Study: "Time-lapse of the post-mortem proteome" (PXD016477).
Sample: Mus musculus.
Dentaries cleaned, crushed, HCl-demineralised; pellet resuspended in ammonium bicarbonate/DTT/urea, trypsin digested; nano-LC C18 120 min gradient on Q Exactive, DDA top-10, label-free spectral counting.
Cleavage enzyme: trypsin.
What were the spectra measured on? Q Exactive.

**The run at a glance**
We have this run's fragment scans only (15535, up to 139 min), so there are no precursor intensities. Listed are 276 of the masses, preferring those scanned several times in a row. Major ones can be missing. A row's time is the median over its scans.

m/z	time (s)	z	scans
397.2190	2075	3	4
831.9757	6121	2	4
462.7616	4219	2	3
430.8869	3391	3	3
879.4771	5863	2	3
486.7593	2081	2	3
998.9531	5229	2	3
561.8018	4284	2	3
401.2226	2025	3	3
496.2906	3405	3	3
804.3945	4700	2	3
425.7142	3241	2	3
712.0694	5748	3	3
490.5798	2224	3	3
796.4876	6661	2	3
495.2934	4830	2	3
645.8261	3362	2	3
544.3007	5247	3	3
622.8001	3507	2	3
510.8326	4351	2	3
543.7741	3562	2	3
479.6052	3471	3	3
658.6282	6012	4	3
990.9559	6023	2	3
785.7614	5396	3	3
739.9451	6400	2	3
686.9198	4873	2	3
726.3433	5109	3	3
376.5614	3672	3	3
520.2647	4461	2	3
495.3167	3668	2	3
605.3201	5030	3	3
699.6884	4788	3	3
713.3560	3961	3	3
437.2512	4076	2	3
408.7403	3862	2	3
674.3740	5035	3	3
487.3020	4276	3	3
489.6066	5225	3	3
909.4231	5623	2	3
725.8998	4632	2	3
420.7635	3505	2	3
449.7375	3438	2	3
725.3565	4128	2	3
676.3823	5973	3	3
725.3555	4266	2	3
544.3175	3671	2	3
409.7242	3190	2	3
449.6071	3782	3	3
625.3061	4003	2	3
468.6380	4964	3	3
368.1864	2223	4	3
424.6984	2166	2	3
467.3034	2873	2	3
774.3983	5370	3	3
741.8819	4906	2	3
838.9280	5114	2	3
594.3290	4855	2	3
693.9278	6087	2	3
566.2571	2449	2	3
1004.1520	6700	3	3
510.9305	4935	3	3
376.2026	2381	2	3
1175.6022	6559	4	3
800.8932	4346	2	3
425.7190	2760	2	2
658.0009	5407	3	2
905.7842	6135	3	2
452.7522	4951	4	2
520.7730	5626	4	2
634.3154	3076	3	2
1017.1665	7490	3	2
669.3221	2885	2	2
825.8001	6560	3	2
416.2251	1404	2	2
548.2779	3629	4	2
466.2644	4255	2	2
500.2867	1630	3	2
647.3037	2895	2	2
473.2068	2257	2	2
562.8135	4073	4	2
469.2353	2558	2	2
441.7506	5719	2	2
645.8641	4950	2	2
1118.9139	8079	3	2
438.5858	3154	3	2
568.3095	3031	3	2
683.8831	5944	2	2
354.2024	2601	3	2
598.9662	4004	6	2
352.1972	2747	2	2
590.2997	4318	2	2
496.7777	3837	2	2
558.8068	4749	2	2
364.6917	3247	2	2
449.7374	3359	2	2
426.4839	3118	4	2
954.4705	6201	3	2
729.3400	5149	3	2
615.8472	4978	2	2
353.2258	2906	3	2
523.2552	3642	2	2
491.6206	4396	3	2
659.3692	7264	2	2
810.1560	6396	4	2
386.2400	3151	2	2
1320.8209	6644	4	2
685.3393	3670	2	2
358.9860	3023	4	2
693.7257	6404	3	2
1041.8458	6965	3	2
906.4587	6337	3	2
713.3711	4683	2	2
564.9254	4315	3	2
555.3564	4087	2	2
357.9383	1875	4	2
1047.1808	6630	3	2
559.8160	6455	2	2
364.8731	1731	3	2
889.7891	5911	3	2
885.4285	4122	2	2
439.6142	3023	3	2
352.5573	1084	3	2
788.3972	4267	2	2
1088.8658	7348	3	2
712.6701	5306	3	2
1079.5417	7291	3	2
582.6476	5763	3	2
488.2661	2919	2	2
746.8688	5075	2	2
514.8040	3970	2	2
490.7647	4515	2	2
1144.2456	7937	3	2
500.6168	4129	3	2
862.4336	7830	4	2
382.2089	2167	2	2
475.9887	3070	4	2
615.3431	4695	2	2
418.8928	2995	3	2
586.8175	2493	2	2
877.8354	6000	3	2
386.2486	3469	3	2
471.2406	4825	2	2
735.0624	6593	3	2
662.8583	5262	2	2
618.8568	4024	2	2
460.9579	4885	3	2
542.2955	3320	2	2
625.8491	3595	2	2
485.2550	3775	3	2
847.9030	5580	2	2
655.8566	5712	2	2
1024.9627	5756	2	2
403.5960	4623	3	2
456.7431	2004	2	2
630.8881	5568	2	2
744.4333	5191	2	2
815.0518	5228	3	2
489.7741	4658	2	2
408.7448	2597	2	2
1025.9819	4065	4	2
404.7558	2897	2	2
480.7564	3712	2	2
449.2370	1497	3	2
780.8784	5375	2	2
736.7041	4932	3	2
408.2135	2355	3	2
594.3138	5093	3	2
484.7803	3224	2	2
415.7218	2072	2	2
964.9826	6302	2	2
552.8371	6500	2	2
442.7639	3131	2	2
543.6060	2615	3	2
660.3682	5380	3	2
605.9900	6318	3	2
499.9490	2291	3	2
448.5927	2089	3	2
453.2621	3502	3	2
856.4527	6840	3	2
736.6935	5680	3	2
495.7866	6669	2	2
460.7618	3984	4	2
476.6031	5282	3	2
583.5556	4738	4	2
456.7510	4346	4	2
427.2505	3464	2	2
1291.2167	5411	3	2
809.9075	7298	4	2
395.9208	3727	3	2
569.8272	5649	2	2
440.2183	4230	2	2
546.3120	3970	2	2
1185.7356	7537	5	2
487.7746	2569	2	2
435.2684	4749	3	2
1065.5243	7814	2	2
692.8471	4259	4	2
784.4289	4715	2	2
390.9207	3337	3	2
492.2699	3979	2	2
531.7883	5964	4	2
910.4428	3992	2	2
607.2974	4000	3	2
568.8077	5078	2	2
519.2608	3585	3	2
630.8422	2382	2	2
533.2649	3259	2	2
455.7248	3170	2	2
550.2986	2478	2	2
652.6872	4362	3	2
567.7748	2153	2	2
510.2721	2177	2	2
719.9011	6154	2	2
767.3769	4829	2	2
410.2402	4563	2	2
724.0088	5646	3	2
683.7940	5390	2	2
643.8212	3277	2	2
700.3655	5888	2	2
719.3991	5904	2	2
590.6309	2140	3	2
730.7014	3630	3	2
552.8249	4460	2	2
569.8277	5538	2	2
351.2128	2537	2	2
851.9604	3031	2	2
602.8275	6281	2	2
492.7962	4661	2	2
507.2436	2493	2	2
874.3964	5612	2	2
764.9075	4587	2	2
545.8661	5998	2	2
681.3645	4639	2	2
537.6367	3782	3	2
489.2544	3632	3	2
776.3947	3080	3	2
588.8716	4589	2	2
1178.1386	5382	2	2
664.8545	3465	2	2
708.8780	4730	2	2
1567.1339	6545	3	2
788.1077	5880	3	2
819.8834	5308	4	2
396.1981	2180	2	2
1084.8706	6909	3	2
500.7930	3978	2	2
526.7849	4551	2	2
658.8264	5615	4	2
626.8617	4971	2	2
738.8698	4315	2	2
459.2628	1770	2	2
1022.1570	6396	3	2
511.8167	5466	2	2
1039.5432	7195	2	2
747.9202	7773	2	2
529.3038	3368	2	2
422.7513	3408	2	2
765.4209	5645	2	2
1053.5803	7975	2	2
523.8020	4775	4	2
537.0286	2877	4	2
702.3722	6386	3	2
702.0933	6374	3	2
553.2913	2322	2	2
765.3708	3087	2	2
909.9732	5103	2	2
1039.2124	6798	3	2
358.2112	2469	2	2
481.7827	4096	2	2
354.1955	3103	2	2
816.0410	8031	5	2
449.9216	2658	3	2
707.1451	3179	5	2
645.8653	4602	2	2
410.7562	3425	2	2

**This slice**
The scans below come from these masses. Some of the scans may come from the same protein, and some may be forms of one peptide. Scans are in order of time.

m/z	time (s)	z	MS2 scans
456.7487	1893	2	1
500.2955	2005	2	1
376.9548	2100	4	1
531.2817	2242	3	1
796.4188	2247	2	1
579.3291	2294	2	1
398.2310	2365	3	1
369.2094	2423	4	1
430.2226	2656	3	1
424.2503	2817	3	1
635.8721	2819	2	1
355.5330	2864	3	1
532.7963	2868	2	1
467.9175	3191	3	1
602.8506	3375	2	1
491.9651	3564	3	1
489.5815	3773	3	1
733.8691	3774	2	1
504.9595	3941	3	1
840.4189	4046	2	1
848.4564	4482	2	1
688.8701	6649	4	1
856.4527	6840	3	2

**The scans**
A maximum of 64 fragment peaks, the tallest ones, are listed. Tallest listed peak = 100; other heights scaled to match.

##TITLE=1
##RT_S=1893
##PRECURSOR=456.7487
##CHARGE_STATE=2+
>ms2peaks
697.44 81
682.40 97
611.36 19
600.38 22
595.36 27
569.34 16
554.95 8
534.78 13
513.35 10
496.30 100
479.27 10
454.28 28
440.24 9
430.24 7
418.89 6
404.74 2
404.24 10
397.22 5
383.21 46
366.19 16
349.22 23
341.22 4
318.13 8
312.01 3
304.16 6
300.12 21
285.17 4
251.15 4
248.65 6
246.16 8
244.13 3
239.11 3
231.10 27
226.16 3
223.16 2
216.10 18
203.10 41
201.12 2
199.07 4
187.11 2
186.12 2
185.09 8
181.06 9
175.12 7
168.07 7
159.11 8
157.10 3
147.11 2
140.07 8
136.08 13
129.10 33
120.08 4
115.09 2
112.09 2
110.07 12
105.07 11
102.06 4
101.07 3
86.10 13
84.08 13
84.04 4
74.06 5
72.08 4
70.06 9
Top hit: TESVIHRA
Confidence in the match: 99%
Source protein: Pigment epithelium-derived factor (Serpinf1, P97298)
Labelled peaks: y2 246.16, y3 383.21, y4 496.30, y4^2+ 248.65, y5 595.36, y6 682.40, b2 231.10, b3 318.13, y3-NH3 366.19, y4-NH3 479.27, y7-H2O^2+ 397.22, b3-H2O 300.12, a1 74.06, a2 203.10, int. SV-CO 159.11, int. SV 187.11, int. IH 251.15, imm(V) 72.08, imm(E-H2O) 84.04, imm(L/I) 86.10, imm(E) 102.06, imm(H) 110.07, imm(R-NH3) 112.09

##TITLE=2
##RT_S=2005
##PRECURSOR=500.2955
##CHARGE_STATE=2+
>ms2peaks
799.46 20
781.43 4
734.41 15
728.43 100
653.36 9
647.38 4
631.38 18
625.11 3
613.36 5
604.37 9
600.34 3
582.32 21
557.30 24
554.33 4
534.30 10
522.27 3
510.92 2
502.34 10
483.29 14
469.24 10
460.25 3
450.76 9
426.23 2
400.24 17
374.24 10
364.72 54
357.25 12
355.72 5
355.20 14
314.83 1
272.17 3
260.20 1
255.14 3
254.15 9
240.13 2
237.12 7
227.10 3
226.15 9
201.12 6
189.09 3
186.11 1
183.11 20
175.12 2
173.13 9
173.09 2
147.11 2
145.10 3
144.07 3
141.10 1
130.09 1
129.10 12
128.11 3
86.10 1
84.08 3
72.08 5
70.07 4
Top hit: VTAPEKNLK
Confidence in the match: 99%
Source protein: Pigment epithelium-derived factor (Serpinf1, P97298)
Labelled peaks: y1 147.11, y2 260.20, y3 374.24, y4 502.34, y5 631.38, y6 728.43, y6^2+ 364.72, y7 799.46, y7^2+ 400.24, y8^2+ 450.76, b2 201.12, y1-H2O 129.10, y1-NH3 130.09, y5-H2O 613.36, y6-H2O^2+ 355.72, b2-H2O 183.11, b3-H2O 254.15, a2 173.13, int. TA-CO 145.10, int. TA 173.09, int. PE 227.10, int. APEK 426.23, int. PEKN 469.24, int. PEKNL 582.32, imm(P) 70.07, imm(V) 72.08, imm(K-NH3) 84.08, imm(L/I) 86.10

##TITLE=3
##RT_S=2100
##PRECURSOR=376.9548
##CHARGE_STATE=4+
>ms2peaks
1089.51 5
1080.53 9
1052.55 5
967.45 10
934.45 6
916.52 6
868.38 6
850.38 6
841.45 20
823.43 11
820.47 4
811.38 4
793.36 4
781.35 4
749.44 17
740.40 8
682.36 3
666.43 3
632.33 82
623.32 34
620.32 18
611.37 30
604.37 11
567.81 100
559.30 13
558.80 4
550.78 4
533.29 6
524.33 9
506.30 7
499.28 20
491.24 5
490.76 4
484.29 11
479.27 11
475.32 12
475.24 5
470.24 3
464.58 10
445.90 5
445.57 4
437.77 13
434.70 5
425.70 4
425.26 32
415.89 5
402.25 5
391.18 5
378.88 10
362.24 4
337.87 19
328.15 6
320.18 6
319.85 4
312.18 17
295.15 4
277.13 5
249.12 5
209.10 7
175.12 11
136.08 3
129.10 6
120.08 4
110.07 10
Top hit: LGAEHRTESVIHR
Confidence in the match: 99%
Source protein: Pigment epithelium-derived factor (Serpinf1, P97298)
Labelled peaks: y1 175.12, y2 312.18, y3 425.26, y4 524.33, y5 611.37, y6 740.40, y7 841.45, y8^2+ 499.28, y9^2+ 567.81, y9^3+ 378.88, y10^2+ 632.33, y11^3+ 445.57, y12^3+ 464.58, b9^2+ 491.24, b10 1080.53, y2-NH3 295.15, y7-H2O 823.43, y8-NH3^2+ 490.76, y9-H2O^2+ 558.80, y9-NH3^2+ 559.30, y10-H2O^2+ 623.32, a10 1052.55, imm(H) 110.07, y11^3+ isotope 445.90

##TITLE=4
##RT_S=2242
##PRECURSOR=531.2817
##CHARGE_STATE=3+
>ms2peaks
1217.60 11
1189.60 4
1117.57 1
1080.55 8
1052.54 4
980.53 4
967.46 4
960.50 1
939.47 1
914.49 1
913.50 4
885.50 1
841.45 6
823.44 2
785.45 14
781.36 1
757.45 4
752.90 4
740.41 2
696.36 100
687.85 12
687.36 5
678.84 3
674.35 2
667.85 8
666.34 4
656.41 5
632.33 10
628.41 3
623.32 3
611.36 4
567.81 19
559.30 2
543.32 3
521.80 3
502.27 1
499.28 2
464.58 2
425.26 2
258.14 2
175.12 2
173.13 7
Compared with scan 3, this peptide measures about 87.03 Da heavier. The peaks in common include scan 3's y3, y5, y6, y7, y8^2+, y9^2+, y10^2+ and y12^3+.
Top hit: SLGAEHRTESVIHR
Confidence in the match: 99%
Source protein: Pigment epithelium-derived factor (Serpinf1, P97298)
Labelled peaks: y1 175.12, y3 425.26, y5 611.36, y6 740.41, y7 841.45, y8^2+ 499.28, y9^2+ 567.81, y10^2+ 632.33, y11^2+ 667.85, y12^2+ 696.36, y12^3+ 464.58, y13^2+ 752.90, y13^3+ 502.27, b3 258.14, y7-H2O 823.44, y8-NH3 980.53, y9-NH3^2+ 559.30, y10-H2O^2+ 623.32, y12-H2O^2+ 687.36, y12-NH3^2+ 687.85, a2 173.13

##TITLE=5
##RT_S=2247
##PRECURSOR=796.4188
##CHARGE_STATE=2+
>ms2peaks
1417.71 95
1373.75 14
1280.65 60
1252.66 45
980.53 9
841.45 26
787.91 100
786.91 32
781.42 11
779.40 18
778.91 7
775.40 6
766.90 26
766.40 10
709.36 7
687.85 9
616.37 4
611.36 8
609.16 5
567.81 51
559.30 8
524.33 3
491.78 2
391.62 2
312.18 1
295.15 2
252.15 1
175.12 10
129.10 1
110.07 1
The same neutral mass as scan 4, at another charge and at about the same time. Recurring here: scan 4's y1, y5, y7 and y9^2+.
Top hit: SLGAEHRTESVIHR
Confidence in the match: 90%
Source protein: Pigment epithelium-derived factor (Serpinf1, P97298)
Labelled peaks: y1 175.12, y2 312.18, y4 524.33, y5 611.36, y7 841.45, y9^2+ 567.81, b12 1280.65, b13 1417.71, b13^2+ 709.36, y2-NH3 295.15, y9-NH3^2+ 559.30, y12-NH3^2+ 687.85, a12 1252.66, precursor-NH3^2+ 787.91, imm(H) 110.07

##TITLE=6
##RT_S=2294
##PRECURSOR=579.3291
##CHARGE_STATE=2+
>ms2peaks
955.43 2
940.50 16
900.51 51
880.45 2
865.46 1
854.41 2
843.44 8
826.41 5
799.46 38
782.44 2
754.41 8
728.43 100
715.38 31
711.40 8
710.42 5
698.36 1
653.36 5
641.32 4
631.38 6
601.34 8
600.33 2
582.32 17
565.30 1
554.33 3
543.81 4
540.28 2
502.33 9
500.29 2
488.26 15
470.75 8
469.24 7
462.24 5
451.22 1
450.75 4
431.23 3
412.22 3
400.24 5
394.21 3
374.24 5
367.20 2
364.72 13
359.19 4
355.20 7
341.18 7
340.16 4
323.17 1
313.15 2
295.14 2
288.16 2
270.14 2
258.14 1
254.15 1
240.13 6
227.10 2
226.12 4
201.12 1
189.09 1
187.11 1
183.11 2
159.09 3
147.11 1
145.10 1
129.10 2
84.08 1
Against scan 2, the neutral mass is about 158.07 Da heavier. Shared peaks include that scan's y1, y3, y4, y5, y6, y6^2+, y7 and y7^2+. Moved by the same mass: scan 2's b2 to 359.19 (b4 here).
Top hit: ASVTAPEKNLK
Confidence in the match: 99%
Source protein: Pigment epithelium-derived factor (Serpinf1, P97298)
Labelled peaks: y1 147.11, y3 374.24, y4 502.33, y5 631.38, y6 728.43, y6^2+ 364.72, y7 799.46, y7^2+ 400.24, y8 900.51, y9^2+ 500.29, y10^2+ 543.81, b3 258.14, b4 359.19, y1-H2O 129.10, y6-H2O 710.42, y6-NH3 711.40, y7-NH3 782.44, b3-H2O 240.13, b4-H2O 341.18, b5-H2O 412.22, b9-H2O 880.45, int. VT-H2O 183.11, int. SV 187.11, int. VT 201.12, int. PE 227.10, int. TAP 270.14, int. SVT 288.16, int. PEK 355.20, int. PEKN 469.24, int. PEKNL 582.32, imm(K-NH3) 84.08

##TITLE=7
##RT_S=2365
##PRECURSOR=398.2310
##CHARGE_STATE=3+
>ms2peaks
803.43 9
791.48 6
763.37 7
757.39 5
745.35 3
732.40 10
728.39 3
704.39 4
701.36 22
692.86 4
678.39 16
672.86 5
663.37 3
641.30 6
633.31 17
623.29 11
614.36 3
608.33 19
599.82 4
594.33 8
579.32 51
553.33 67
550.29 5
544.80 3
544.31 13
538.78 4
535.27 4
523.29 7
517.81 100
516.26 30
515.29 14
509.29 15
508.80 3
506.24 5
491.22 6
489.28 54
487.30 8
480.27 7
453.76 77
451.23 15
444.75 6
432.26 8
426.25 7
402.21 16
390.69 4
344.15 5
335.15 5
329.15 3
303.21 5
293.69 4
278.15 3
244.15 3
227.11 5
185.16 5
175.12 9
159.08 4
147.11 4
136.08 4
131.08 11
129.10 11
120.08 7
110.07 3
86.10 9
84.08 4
Top hit: SASRIVFERK
Confidence in the match: 99%
Source protein: Pigment epithelium-derived factor (Serpinf1, P97298)
Labelled peaks: y1 147.11, y2 303.21, y3 432.26, y4 579.32, y5 678.39, y6 791.48, y8^2+ 517.81, y9^2+ 553.33, b2 159.08, b4 402.21, b5 515.29, b6 614.36, y1-H2O 129.10, y8-H2O^2+ 508.80, y8-NH3^2+ 509.29, a2 131.08, a5 487.30, imm(K-NH3) 84.08, imm(L/I) 86.10, imm(F) 120.08

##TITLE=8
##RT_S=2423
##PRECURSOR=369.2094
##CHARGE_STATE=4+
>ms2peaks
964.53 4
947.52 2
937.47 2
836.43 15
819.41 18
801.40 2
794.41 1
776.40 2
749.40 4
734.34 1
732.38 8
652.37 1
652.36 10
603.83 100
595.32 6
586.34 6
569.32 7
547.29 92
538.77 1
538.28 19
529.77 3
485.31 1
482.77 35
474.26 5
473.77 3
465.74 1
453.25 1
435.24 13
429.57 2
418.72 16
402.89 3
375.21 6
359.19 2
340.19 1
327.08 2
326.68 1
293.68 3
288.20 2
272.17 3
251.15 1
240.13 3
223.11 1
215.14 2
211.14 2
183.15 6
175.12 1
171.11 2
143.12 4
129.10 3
Top hit: VAPLEKSYGTRPR
Confidence in the match: 99%
Source protein: Pigment epithelium-derived factor (Serpinf1, P97298)
Labelled peaks: y1 175.12, y2 272.17, y5 586.34, y5^2+ 293.68, y6 749.40, y6^2+ 375.21, y7 836.43, y7^2+ 418.72, y8 964.53, y8^2+ 482.77, y9^2+ 547.29, y10^2+ 603.83, y10^3+ 402.89, y11^2+ 652.36, y11^3+ 435.24, y11^4+ 326.68, b2 171.11, y5-NH3 569.32, y6-NH3 732.38, y7-NH3 819.41, y8-H2O^2+ 473.77, y8-NH3^2+ 474.26, y9-H2O^2+ 538.28, y10-NH3^2+ 595.32, a2 143.12, int. PL-CO 183.15, int. PL 211.14, int. PLE 340.19

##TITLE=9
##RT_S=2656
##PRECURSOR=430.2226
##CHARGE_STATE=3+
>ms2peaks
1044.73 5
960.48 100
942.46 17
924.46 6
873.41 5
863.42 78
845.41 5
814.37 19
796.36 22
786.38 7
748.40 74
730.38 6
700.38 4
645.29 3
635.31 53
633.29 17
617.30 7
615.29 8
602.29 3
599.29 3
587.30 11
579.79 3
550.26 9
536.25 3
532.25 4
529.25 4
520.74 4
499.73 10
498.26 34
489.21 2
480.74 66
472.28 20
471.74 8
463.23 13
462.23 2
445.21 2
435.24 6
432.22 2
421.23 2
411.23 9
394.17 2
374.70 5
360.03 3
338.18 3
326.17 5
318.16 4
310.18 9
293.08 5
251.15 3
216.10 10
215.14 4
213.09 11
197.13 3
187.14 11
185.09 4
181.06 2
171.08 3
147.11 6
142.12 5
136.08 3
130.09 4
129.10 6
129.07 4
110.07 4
Top hit: ITNPDIHSTYK
Confidence in the match: 99%
Source protein: Pigment epithelium-derived factor (Serpinf1, P97298)
Labelled peaks: y1 147.11, y2 310.18, y3 411.23, y4 498.26, y5 635.31, y5^2+ 318.16, y6 748.40, y6^2+ 374.70, y7 863.42, y7^2+ 432.22, y8 960.48, y8^2+ 480.74, b2 215.14, y1-H2O 129.10, y1-NH3 130.09, y5-H2O 617.30, y7-H2O 845.41, y8-H2O 942.46, y8-H2O^2+ 471.74, y9-NH3^2+ 529.25, b2-H2O 197.13, a2 187.14, int. PD-CO 185.09, int. PD 213.09, int. TN 216.10, int. IH 251.15, int. PDI 326.17, int. IHS 338.18, int. PDIH 463.23, int. HSTY 489.21, int. PDIHS 550.26, imm(H) 110.07, imm(Y) 136.08

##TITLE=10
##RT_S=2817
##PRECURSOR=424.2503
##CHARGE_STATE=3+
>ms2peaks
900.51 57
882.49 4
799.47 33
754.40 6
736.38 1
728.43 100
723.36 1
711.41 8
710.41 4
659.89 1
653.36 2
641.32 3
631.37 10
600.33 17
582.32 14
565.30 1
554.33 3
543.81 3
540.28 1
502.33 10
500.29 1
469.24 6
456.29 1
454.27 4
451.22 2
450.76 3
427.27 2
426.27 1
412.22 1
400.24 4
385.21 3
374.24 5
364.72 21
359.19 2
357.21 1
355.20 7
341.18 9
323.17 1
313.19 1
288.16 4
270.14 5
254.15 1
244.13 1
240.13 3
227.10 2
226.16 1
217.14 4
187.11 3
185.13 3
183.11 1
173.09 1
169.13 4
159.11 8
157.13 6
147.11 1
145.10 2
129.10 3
Relative to scan 6, this peptide measures about 113.09 Da heavier. The peaks in common include scan 6's y5, y6, y6^2+, y7, y7^2+, y8, y9^2+ and y10^2+.
Top hit: LASVTAPEKNLK
Confidence in the match: 99%
Source protein: Pigment epithelium-derived factor (Serpinf1, P97298)
Labelled peaks: y1 147.11, y3 374.24, y4 502.33, y5 631.37, y6 728.43, y6^2+ 364.72, y7 799.47, y7^2+ 400.24, y8 900.51, y8^2+ 450.76, y9^2+ 500.29, y10^2+ 543.81, b2 185.13, y1-H2O 129.10, y3-NH3 357.21, y6-NH3 711.41, b3-H2O 254.15, b5-H2O 454.27, a2 157.13, int. TA-CO 145.10, int. SV-CO 159.11, int. TA 173.09, int. SV 187.11, int. PE 227.10, int. TAP 270.14, int. SVT 288.16, int. PEK 355.20, int. ASVT 359.19, int. PEKN 469.24, int. PEKNL 582.32

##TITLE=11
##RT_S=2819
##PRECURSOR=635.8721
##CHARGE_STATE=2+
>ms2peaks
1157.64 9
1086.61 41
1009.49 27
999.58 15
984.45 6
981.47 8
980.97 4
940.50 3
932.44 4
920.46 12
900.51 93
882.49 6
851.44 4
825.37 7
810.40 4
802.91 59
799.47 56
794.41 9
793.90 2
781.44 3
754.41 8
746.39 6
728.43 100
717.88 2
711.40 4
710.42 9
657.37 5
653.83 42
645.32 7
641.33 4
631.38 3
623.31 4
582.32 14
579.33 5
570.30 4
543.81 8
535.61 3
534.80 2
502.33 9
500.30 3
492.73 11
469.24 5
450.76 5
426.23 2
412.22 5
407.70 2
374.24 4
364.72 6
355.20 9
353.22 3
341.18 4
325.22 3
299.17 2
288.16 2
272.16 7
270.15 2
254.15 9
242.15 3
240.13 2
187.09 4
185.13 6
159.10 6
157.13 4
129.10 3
The same neutral mass as scan 10, in a different charge state and at about the same time. Shared peaks include that scan's y5, y6, y6^2+, y7, y8, y8^2+, y9^2+ and y10^2+.
Top hit: LASVTAPEKNLK
Confidence in the match: 99%
Source protein: Pigment epithelium-derived factor (Serpinf1, P97298)
Labelled peaks: y3 374.24, y4 502.33, y5 631.38, y6 728.43, y6^2+ 364.72, y7 799.47, y8 900.51, y8^2+ 450.76, y9 999.58, y9^2+ 500.30, y10 1086.61, y10^2+ 543.81, y11^2+ 579.33, b2 185.13, b3 272.16, y1-H2O 129.10, y6-H2O 710.42, y6-NH3 711.40, y10-H2O^2+ 534.80, b3-H2O 254.15, b4-H2O 353.22, a2 157.13, int. TAP 270.15, int. SVT 288.16, int. PEK 355.20, int. APEK 426.23, int. PEKN 469.24, int. PEKNL 582.32

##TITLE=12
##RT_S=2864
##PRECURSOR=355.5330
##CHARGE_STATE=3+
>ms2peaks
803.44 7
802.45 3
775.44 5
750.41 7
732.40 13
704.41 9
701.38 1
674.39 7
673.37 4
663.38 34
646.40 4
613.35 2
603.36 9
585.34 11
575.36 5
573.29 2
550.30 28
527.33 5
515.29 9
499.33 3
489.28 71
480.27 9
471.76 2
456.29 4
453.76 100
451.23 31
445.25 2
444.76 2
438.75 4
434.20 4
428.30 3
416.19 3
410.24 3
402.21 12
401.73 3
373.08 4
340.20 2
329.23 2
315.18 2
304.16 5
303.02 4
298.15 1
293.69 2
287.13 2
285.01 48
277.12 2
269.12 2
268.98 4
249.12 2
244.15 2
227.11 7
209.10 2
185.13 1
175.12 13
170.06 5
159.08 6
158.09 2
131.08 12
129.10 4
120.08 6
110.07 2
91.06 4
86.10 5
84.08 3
Relative to scan 7, the neutral mass is about 128.09 Da lighter. Shared peaks include that scan's b4 and b5. Shifted by that mass: scan 7's y2 to 175.12 (y1 here), y3 to 304.16 (y2 here), y4 to 451.23 (y3 here), y5 to 550.30 (y4 here), y6 to 663.38 (y5 here).
Top hit: SASRIVFER
Confidence in the match: 99%
Source protein: Pigment epithelium-derived factor (Serpinf1, P97298)
Labelled peaks: y1 175.12, y2 304.16, y3 451.23, y4 550.30, y5 663.38, y6^2+ 410.24, y7^2+ 453.76, y8^2+ 489.28, b4 402.21, b5 515.29, y1-NH3 158.09, y3-NH3 434.20, y6-NH3 802.45, y6-NH3^2+ 401.73, y7-H2O^2+ 444.76, y7-NH3^2+ 445.25, y8-H2O^2+ 480.27, a2 131.08, int. FE-CO 249.12, int. FE 277.12, int. ASR 315.18, int. SRIV 456.29, imm(L/I) 86.10, imm(F) 120.08

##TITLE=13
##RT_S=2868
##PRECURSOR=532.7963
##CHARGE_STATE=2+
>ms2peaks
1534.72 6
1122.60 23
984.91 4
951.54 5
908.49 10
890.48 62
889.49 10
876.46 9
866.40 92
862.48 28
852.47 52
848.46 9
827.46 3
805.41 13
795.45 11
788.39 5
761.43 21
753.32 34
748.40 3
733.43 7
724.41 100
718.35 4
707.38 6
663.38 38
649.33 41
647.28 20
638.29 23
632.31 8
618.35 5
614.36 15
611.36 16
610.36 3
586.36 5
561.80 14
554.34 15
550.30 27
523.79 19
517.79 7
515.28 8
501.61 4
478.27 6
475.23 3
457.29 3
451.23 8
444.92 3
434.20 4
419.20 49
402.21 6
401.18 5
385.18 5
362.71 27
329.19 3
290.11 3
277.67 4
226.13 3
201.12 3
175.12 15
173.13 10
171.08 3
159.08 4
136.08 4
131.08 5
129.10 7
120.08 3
The same neutral mass as scan 12, in a different charge state and at about the same time. Shared peaks include that scan's b4, y1, y3, y4 and y5.
Top hit: SASRIVFER
Confidence in the match: 99%
Source protein: Pigment epithelium-derived factor (Serpinf1, P97298)
Labelled peaks: y1 175.12, y3 451.23, y4 550.30, y5 663.38, b2 159.08, b4 402.21, b6 614.36, b7 761.43, y3-NH3 434.20, y7-NH3 889.49, b4-NH3 385.18, a2 131.08, a6 586.36, a7 733.43, precursor-H2O^2+ 523.79, imm(F) 120.08
Probably mixed in: TVIDYNGER, 2+, precursor 533.76. Ions: b2 201.12, y4 475.23, y5 638.29, y6 753.32, y7 866.40

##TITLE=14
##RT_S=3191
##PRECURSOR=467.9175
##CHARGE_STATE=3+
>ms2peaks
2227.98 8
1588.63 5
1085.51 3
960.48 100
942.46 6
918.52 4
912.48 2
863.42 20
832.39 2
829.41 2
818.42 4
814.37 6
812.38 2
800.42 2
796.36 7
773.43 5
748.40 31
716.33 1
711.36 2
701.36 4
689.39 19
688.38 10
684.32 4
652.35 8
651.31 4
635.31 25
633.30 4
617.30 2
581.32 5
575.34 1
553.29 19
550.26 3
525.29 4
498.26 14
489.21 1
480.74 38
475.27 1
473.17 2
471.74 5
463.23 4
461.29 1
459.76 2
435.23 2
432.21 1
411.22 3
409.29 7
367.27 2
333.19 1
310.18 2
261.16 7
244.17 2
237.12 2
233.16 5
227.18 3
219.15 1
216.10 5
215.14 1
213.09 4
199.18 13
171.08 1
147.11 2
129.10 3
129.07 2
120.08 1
Relative to scan 9, the neutral mass is about 113.08 Da heavier. The peaks in common include that scan's y3, y4, y5, y6, y7, y7^2+, y8 and y8^2+.
Top hit: LITNPDIHSTYK
Confidence in the match: 99%
Source protein: Pigment epithelium-derived factor (Serpinf1, P97298)
Labelled peaks: y1 147.11, y2 310.18, y3 411.22, y4 498.26, y5 635.31, y6 748.40, y7 863.42, y7^2+ 432.21, y8 960.48, y8^2+ 480.74, b2 227.18, y1-H2O 129.10, y5-H2O 617.30, y8-H2O 942.46, y8-H2O^2+ 471.74, a2 199.18, int. PD 213.09, int. IT 215.14, int. TN 216.10, int. PDIH 463.23, int. HSTY 489.21, int. PDIHS 550.26, int. PDIHST 651.31

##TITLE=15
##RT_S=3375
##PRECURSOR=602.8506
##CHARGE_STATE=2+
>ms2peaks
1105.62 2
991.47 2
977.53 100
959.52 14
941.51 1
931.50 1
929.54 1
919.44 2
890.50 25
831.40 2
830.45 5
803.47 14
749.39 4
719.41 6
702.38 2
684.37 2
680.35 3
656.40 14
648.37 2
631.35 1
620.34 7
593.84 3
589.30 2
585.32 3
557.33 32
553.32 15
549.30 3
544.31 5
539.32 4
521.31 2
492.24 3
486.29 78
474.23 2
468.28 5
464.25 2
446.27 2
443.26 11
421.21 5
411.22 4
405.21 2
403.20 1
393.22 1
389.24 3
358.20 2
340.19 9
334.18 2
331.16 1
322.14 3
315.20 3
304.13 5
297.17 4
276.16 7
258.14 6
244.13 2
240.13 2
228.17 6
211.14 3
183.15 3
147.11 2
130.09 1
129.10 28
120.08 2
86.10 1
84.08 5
Top hit: VKSSFVAPLEK
Confidence in the match: 99%
Source protein: Pigment epithelium-derived factor (Serpinf1, P97298)
Labelled peaks: y1 147.11, y2 276.16, y3 389.24, y4 486.29, y5 557.33, y6 656.40, y7 803.47, y8 890.50, y9 977.53, y10 1105.62, y10^2+ 553.32, b2 228.17, b3 315.20, b5 549.30, b6 648.37, b7 719.41, b9 929.54, y1-H2O 129.10, y1-NH3 130.09, y2-H2O 258.14, y4-H2O 468.28, y5-H2O 539.32, y9-H2O 959.52, y10-H2O^2+ 544.31, b2-NH3 211.14, b6-NH3 631.35, b7-NH3 702.38, a5 521.31, precursor-H2O^2+ 593.84, int. SSF-H2O 304.13, int. SSF 322.14, int. SFV 334.18, int. PLE 340.19, int. SFVA 405.21, int. APLE 411.22, int. SSFV 421.21, imm(K-NH3) 84.08, imm(L/I) 86.10, imm(F) 120.08

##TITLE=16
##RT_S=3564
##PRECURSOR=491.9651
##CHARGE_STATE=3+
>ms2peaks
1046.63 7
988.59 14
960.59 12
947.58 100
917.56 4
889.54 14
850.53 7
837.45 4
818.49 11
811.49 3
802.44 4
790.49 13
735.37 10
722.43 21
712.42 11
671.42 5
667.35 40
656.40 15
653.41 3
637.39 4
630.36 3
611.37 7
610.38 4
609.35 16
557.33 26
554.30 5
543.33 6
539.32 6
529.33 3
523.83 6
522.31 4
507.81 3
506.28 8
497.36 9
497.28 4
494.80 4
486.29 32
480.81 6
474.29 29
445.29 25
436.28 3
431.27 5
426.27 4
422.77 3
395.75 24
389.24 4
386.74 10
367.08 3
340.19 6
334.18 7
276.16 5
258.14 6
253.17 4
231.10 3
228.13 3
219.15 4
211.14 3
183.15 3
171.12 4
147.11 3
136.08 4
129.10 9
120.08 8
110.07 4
Relative to scan 15, this peptide measures about 269.19 Da heavier. Shared peaks include that scan's y1, y2, y3, y4, y5 and y6. Moved by the same mass: scan 15's b2 to 497.36 (b4 here), b5 to 818.49 (b7 here), b6 to 917.56 (b8 here), b7 to 988.59 (b9 here).
Top hit: LRVKSSFVAPLEK
Confidence in the match: 99%
Source protein: Pigment epithelium-derived factor (Serpinf1, P97298)
Labelled peaks: y1 147.11, y2 276.16, y3 389.24, y4 486.29, y5 557.33, y6 656.40, b4 497.36, b6 671.42, b7 818.49, b8 917.56, b9 988.59, b9^2+ 494.80, b10^2+ 543.33, y1-H2O 129.10, y2-H2O 258.14, y5-H2O 539.32, b2-NH3 253.17, b6-H2O 653.41, a7 790.49, int. PLE 340.19, imm(F) 120.08

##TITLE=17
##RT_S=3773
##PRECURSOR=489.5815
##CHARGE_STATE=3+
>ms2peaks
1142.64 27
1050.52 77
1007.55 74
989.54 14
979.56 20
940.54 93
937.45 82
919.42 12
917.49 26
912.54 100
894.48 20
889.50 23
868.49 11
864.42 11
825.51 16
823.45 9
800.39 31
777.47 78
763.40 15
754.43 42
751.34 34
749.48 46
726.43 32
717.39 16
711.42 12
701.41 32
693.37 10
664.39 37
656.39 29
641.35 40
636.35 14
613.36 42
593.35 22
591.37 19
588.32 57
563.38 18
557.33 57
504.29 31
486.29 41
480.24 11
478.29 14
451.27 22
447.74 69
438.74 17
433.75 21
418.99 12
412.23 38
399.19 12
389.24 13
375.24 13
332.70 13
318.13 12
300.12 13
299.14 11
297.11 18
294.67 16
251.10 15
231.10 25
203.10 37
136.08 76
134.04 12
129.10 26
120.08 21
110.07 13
Relative to scan 1, the neutral mass is about 554.24 Da heavier. The peaks in common include scan 1's b2 and b3. Moved by the same mass: scan 1's y2 to 800.39 (y6 here), y3 to 937.45 (y7 here).
Top hit: TESVIHRALYYD
Confidence in the match: 99%
Source protein: Pigment epithelium-derived factor (Serpinf1, P97298)
Labelled peaks: y1 134.04, y2 297.11, y6 800.39, y7 937.45, b2 231.10, b3 318.13, b7 823.45, b7^2+ 412.23, b8 894.48, b8^2+ 447.74, b9 1007.55, b9^2+ 504.29, b3-H2O 300.12, b4-H2O 399.19, b8-H2O^2+ 438.74, a2 203.10, a9 979.56, int. IHRA 478.29, imm(H) 110.07, imm(Y) 136.08

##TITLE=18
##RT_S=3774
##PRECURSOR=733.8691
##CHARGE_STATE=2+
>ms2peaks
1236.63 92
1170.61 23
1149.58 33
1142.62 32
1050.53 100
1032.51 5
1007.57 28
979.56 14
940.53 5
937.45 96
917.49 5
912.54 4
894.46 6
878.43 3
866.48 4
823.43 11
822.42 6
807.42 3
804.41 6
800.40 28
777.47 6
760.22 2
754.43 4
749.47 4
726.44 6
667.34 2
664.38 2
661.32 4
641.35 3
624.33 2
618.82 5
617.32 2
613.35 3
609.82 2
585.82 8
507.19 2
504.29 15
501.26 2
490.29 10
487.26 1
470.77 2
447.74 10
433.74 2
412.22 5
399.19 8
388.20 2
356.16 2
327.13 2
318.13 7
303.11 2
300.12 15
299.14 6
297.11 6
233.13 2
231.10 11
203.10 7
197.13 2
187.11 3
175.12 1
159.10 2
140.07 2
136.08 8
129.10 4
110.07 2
Same neutral mass as scan 17, at another charge and at about the same time. The peaks in common include that scan's b7, b7^2+, b8^2+, b9, b9^2+, y2, y6 and y7.
Top hit: TESVIHRALYYD
Confidence in the match: 99%
Source protein: Pigment epithelium-derived factor (Serpinf1, P97298)
Labelled peaks: y2 297.11, y6 800.40, y7 937.45, y8 1050.53, y10 1236.63, y10^2+ 618.82, b2 231.10, b3 318.13, b6 667.34, b7 823.43, b7^2+ 412.22, b8^2+ 447.74, b9 1007.57, b9^2+ 504.29, b10 1170.61, b10^2+ 585.82, y8-H2O 1032.51, y10-H2O^2+ 609.82, b3-H2O 300.12, b4-H2O 399.19, a2 203.10, a9 979.56, int. YY-CO 299.14, int. YY 327.13, imm(H) 110.07, imm(Y) 136.08

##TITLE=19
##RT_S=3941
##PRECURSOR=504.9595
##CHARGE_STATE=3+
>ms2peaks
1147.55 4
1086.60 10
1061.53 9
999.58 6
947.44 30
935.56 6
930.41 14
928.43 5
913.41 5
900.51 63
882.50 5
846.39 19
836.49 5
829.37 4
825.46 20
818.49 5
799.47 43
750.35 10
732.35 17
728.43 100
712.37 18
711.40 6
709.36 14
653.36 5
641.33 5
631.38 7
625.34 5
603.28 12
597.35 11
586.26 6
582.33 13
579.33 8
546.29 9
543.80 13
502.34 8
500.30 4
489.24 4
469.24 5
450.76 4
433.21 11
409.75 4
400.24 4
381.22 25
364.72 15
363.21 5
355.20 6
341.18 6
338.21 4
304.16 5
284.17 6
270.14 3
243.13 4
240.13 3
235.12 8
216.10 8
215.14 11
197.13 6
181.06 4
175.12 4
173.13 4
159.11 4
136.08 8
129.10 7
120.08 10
Against scan 11, this peptide measures about 242.13 Da heavier. Shared peaks include scan 11's y7, y8, y8^2+, y9, y9^2+, y10, y10^2+ and y11^2+.
Top hit: ELLASVTAPEKNLK
Confidence in the match: 99%
Source protein: Pigment epithelium-derived factor (Serpinf1, P97298)
Labelled peaks: y4 502.34, y5 631.38, y6 728.43, y6^2+ 364.72, y7 799.47, y7^2+ 400.24, y8 900.51, y8^2+ 450.76, y9 999.58, y9^2+ 500.30, y10 1086.60, y10^2+ 543.80, y11^2+ 579.33, b2 243.13, b9 882.50, y1-H2O 129.10, y6-NH3 711.40, b3-H2O 338.21, a2 215.14, int. TAP 270.14, int. PEK 355.20, int. PEKN 469.24, int. PEKNL 582.33

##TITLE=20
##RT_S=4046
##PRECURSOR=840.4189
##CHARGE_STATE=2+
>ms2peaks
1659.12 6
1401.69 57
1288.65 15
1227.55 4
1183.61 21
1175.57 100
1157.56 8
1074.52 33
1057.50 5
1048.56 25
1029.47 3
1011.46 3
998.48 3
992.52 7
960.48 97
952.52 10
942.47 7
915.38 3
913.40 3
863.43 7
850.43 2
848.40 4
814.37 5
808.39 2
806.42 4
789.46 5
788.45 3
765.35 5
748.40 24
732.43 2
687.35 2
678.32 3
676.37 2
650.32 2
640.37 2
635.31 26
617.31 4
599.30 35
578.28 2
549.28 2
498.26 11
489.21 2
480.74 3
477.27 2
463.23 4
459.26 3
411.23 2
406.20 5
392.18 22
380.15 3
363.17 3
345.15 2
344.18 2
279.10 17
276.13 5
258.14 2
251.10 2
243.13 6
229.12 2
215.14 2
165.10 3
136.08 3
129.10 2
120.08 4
Against scan 14, this peptide measures about 278.09 Da heavier. Recurring here: that scan's y3, y4, y5, y6, y7, y8 and y8^2+.
Top hit: YDLITNPDIHSTYK
Confidence in the match: 99%
Source protein: Pigment epithelium-derived factor (Serpinf1, P97298)
Labelled peaks: y3 411.23, y4 498.26, y5 635.31, y6 748.40, y7 863.43, y8 960.48, y8^2+ 480.74, y9 1074.52, y10 1175.57, y11 1288.65, b2 279.10, b3 392.18, y1-H2O 129.10, y5-H2O 617.31, y8-H2O 942.47, y9-NH3 1057.50, y10-H2O 1157.56, a2 251.10, int. IT 215.14, int. DL 229.12, int. PDIH 463.23, int. HSTY 489.21, imm(Y) 136.08

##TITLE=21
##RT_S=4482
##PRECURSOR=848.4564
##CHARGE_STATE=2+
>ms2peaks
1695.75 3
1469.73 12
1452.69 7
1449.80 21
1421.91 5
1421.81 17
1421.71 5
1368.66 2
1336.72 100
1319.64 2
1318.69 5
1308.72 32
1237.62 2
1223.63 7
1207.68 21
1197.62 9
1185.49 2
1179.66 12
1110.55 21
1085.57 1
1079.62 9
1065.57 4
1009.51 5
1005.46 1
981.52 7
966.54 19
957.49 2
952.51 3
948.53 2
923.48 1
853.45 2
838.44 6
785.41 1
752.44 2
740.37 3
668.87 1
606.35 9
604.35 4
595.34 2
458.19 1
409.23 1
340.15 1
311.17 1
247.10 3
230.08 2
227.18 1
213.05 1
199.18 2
Top hit: ILTGNPRVDLQEINN
Confidence in the match: 99%
Source protein: Pigment epithelium-derived factor (Serpinf1, P97298)
Labelled peaks: y2 247.10, y10 1197.62, y13 1469.73, b2 227.18, b7 752.44, b9 966.54, b10 1079.62, b11 1207.68, b11^2+ 604.35, b12 1336.72, b12^2+ 668.87, b13 1449.80, y2-NH3 230.08, y13-NH3 1452.69, b9-H2O 948.53, b11-H2O^2+ 595.34, a2 199.18, a12 1308.72, a13 1421.81

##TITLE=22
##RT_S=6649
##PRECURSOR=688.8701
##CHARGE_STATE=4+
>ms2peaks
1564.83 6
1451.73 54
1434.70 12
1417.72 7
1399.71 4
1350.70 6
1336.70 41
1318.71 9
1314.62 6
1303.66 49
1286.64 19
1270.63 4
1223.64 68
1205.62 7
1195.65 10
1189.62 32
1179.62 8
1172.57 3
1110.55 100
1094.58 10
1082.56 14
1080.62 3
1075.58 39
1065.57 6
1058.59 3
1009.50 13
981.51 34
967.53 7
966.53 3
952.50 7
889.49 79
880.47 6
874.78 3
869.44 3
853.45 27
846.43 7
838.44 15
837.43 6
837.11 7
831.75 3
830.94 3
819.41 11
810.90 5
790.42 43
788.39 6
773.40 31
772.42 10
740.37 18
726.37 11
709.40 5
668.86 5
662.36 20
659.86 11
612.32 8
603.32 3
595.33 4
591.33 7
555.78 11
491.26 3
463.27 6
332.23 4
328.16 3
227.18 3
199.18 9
Against scan 21, the neutral mass is about 1056.55 Da heavier. The peaks in common include scan 21's b2, b9 and b12^2+. Shifted by that mass: scan 21's y2 to 1303.66 (y11 here).
Top hit: ILTGNPRVDLQEINNWVQAQMKGK
Confidence in the match: 99%
Source protein: Pigment epithelium-derived factor (Serpinf1, P97298)
Labelled peaks: y3 332.23, y4 463.27, y5 591.33, y6 662.36, y7 790.42, y8 889.49, y9 1075.58, y10 1189.62, y11 1303.66, y13^2+ 773.40, y14^2+ 837.43, y23^3+ 880.47, b2 227.18, b9 966.53, b12^2+ 668.86, b23^3+ 869.44, y10-NH3 1172.57, y11-NH3 1286.64, y12-NH3 1399.71, b12-H2O 1318.71, b12-H2O^2+ 659.86, b15-NH3^2+ 830.94, a2 199.18, int. QAQ 328.16, int. PRVDLQ 709.40

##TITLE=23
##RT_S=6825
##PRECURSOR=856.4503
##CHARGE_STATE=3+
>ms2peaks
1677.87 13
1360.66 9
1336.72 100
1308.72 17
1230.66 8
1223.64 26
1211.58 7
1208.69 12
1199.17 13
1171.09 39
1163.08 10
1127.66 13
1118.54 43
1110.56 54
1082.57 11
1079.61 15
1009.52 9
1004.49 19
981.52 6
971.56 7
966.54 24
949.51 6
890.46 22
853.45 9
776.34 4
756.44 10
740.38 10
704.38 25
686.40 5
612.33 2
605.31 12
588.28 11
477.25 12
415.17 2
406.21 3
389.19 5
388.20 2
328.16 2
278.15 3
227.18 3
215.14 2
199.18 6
Against scan 22, the neutral mass is about 185.12 Da lighter. The peaks in common include that scan's b2 and b9. Moved by the same mass: that scan's y4 to 278.15 (y2 here), y5 to 406.21 (y3 here), y6 to 477.25 (y4 here), y7 to 605.31 (y5 here), y8 to 704.38 (y6 here).
Top hit: ILTGNPRVDLQEINNWVQAQMK
Confidence in the match: 99%
Source protein: Pigment epithelium-derived factor (Serpinf1, P97298)
Labelled peaks: y2 278.15, y3 406.21, y4 477.25, y5 605.31, y6 704.38, y7 890.46, y8 1004.49, y9 1118.54, y11 1360.66, y20^2+ 1171.09, b2 227.18, b9 966.54, b10 1079.61, b12 1336.72, b15 1677.87, y3-H2O 388.20, y3-NH3 389.19, y5-NH3 588.28, b9-NH3 949.51, a2 199.18, int. LT 215.14, int. NNW 415.17

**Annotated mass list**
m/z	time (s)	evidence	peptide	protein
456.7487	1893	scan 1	TESVIHRA	Serpinf1
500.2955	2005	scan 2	VTAPEKNLK	Serpinf1
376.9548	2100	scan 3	LGAEHRTESVIHR	Serpinf1
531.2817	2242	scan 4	SLGAEHRTESVIHR	Serpinf1
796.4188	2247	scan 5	SLGAEHRTESVIHR	Serpinf1
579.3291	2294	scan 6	ASVTAPEKNLK	Serpinf1
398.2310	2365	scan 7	SASRIVFERK	Serpinf1
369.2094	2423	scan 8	VAPLEKSYGTRPR	Serpinf1
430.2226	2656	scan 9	ITNPDIHSTYK	Serpinf1
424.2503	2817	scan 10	LASVTAPEKNLK	Serpinf1
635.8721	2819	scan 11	LASVTAPEKNLK	Serpinf1
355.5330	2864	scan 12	SASRIVFER	Serpinf1
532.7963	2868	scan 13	SASRIVFER	Serpinf1
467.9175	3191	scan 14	LITNPDIHSTYK	Serpinf1
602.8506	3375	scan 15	VKSSFVAPLEK	Serpinf1
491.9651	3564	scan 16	LRVKSSFVAPLEK	Serpinf1
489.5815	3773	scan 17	TESVIHRALYYD	Serpinf1
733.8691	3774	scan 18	TESVIHRALYYD	Serpinf1
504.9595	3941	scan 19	ELLASVTAPEKNLK	Serpinf1
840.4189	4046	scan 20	YDLITNPDIHSTYK	Serpinf1
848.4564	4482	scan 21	ILTGNPRVDLQEINN	Serpinf1
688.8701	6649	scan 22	ILTGNPRVDLQEINNWVQAQMKGK	Serpinf1
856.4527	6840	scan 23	ILTGNPRVDLQEINNWVQAQMK	Serpinf1

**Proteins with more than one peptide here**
- Scans 1, 2, 3, 4, 5, 6, 7, 8, 9, 10, 11, 12, 13, 14, 15, 16, 17, 18, 19, 20, 21, 22 and 23: 19 peptides of Pigment epithelium-derived factor (Serpinf1, P97298). These scans cover residues 92-190 of its 417 residues.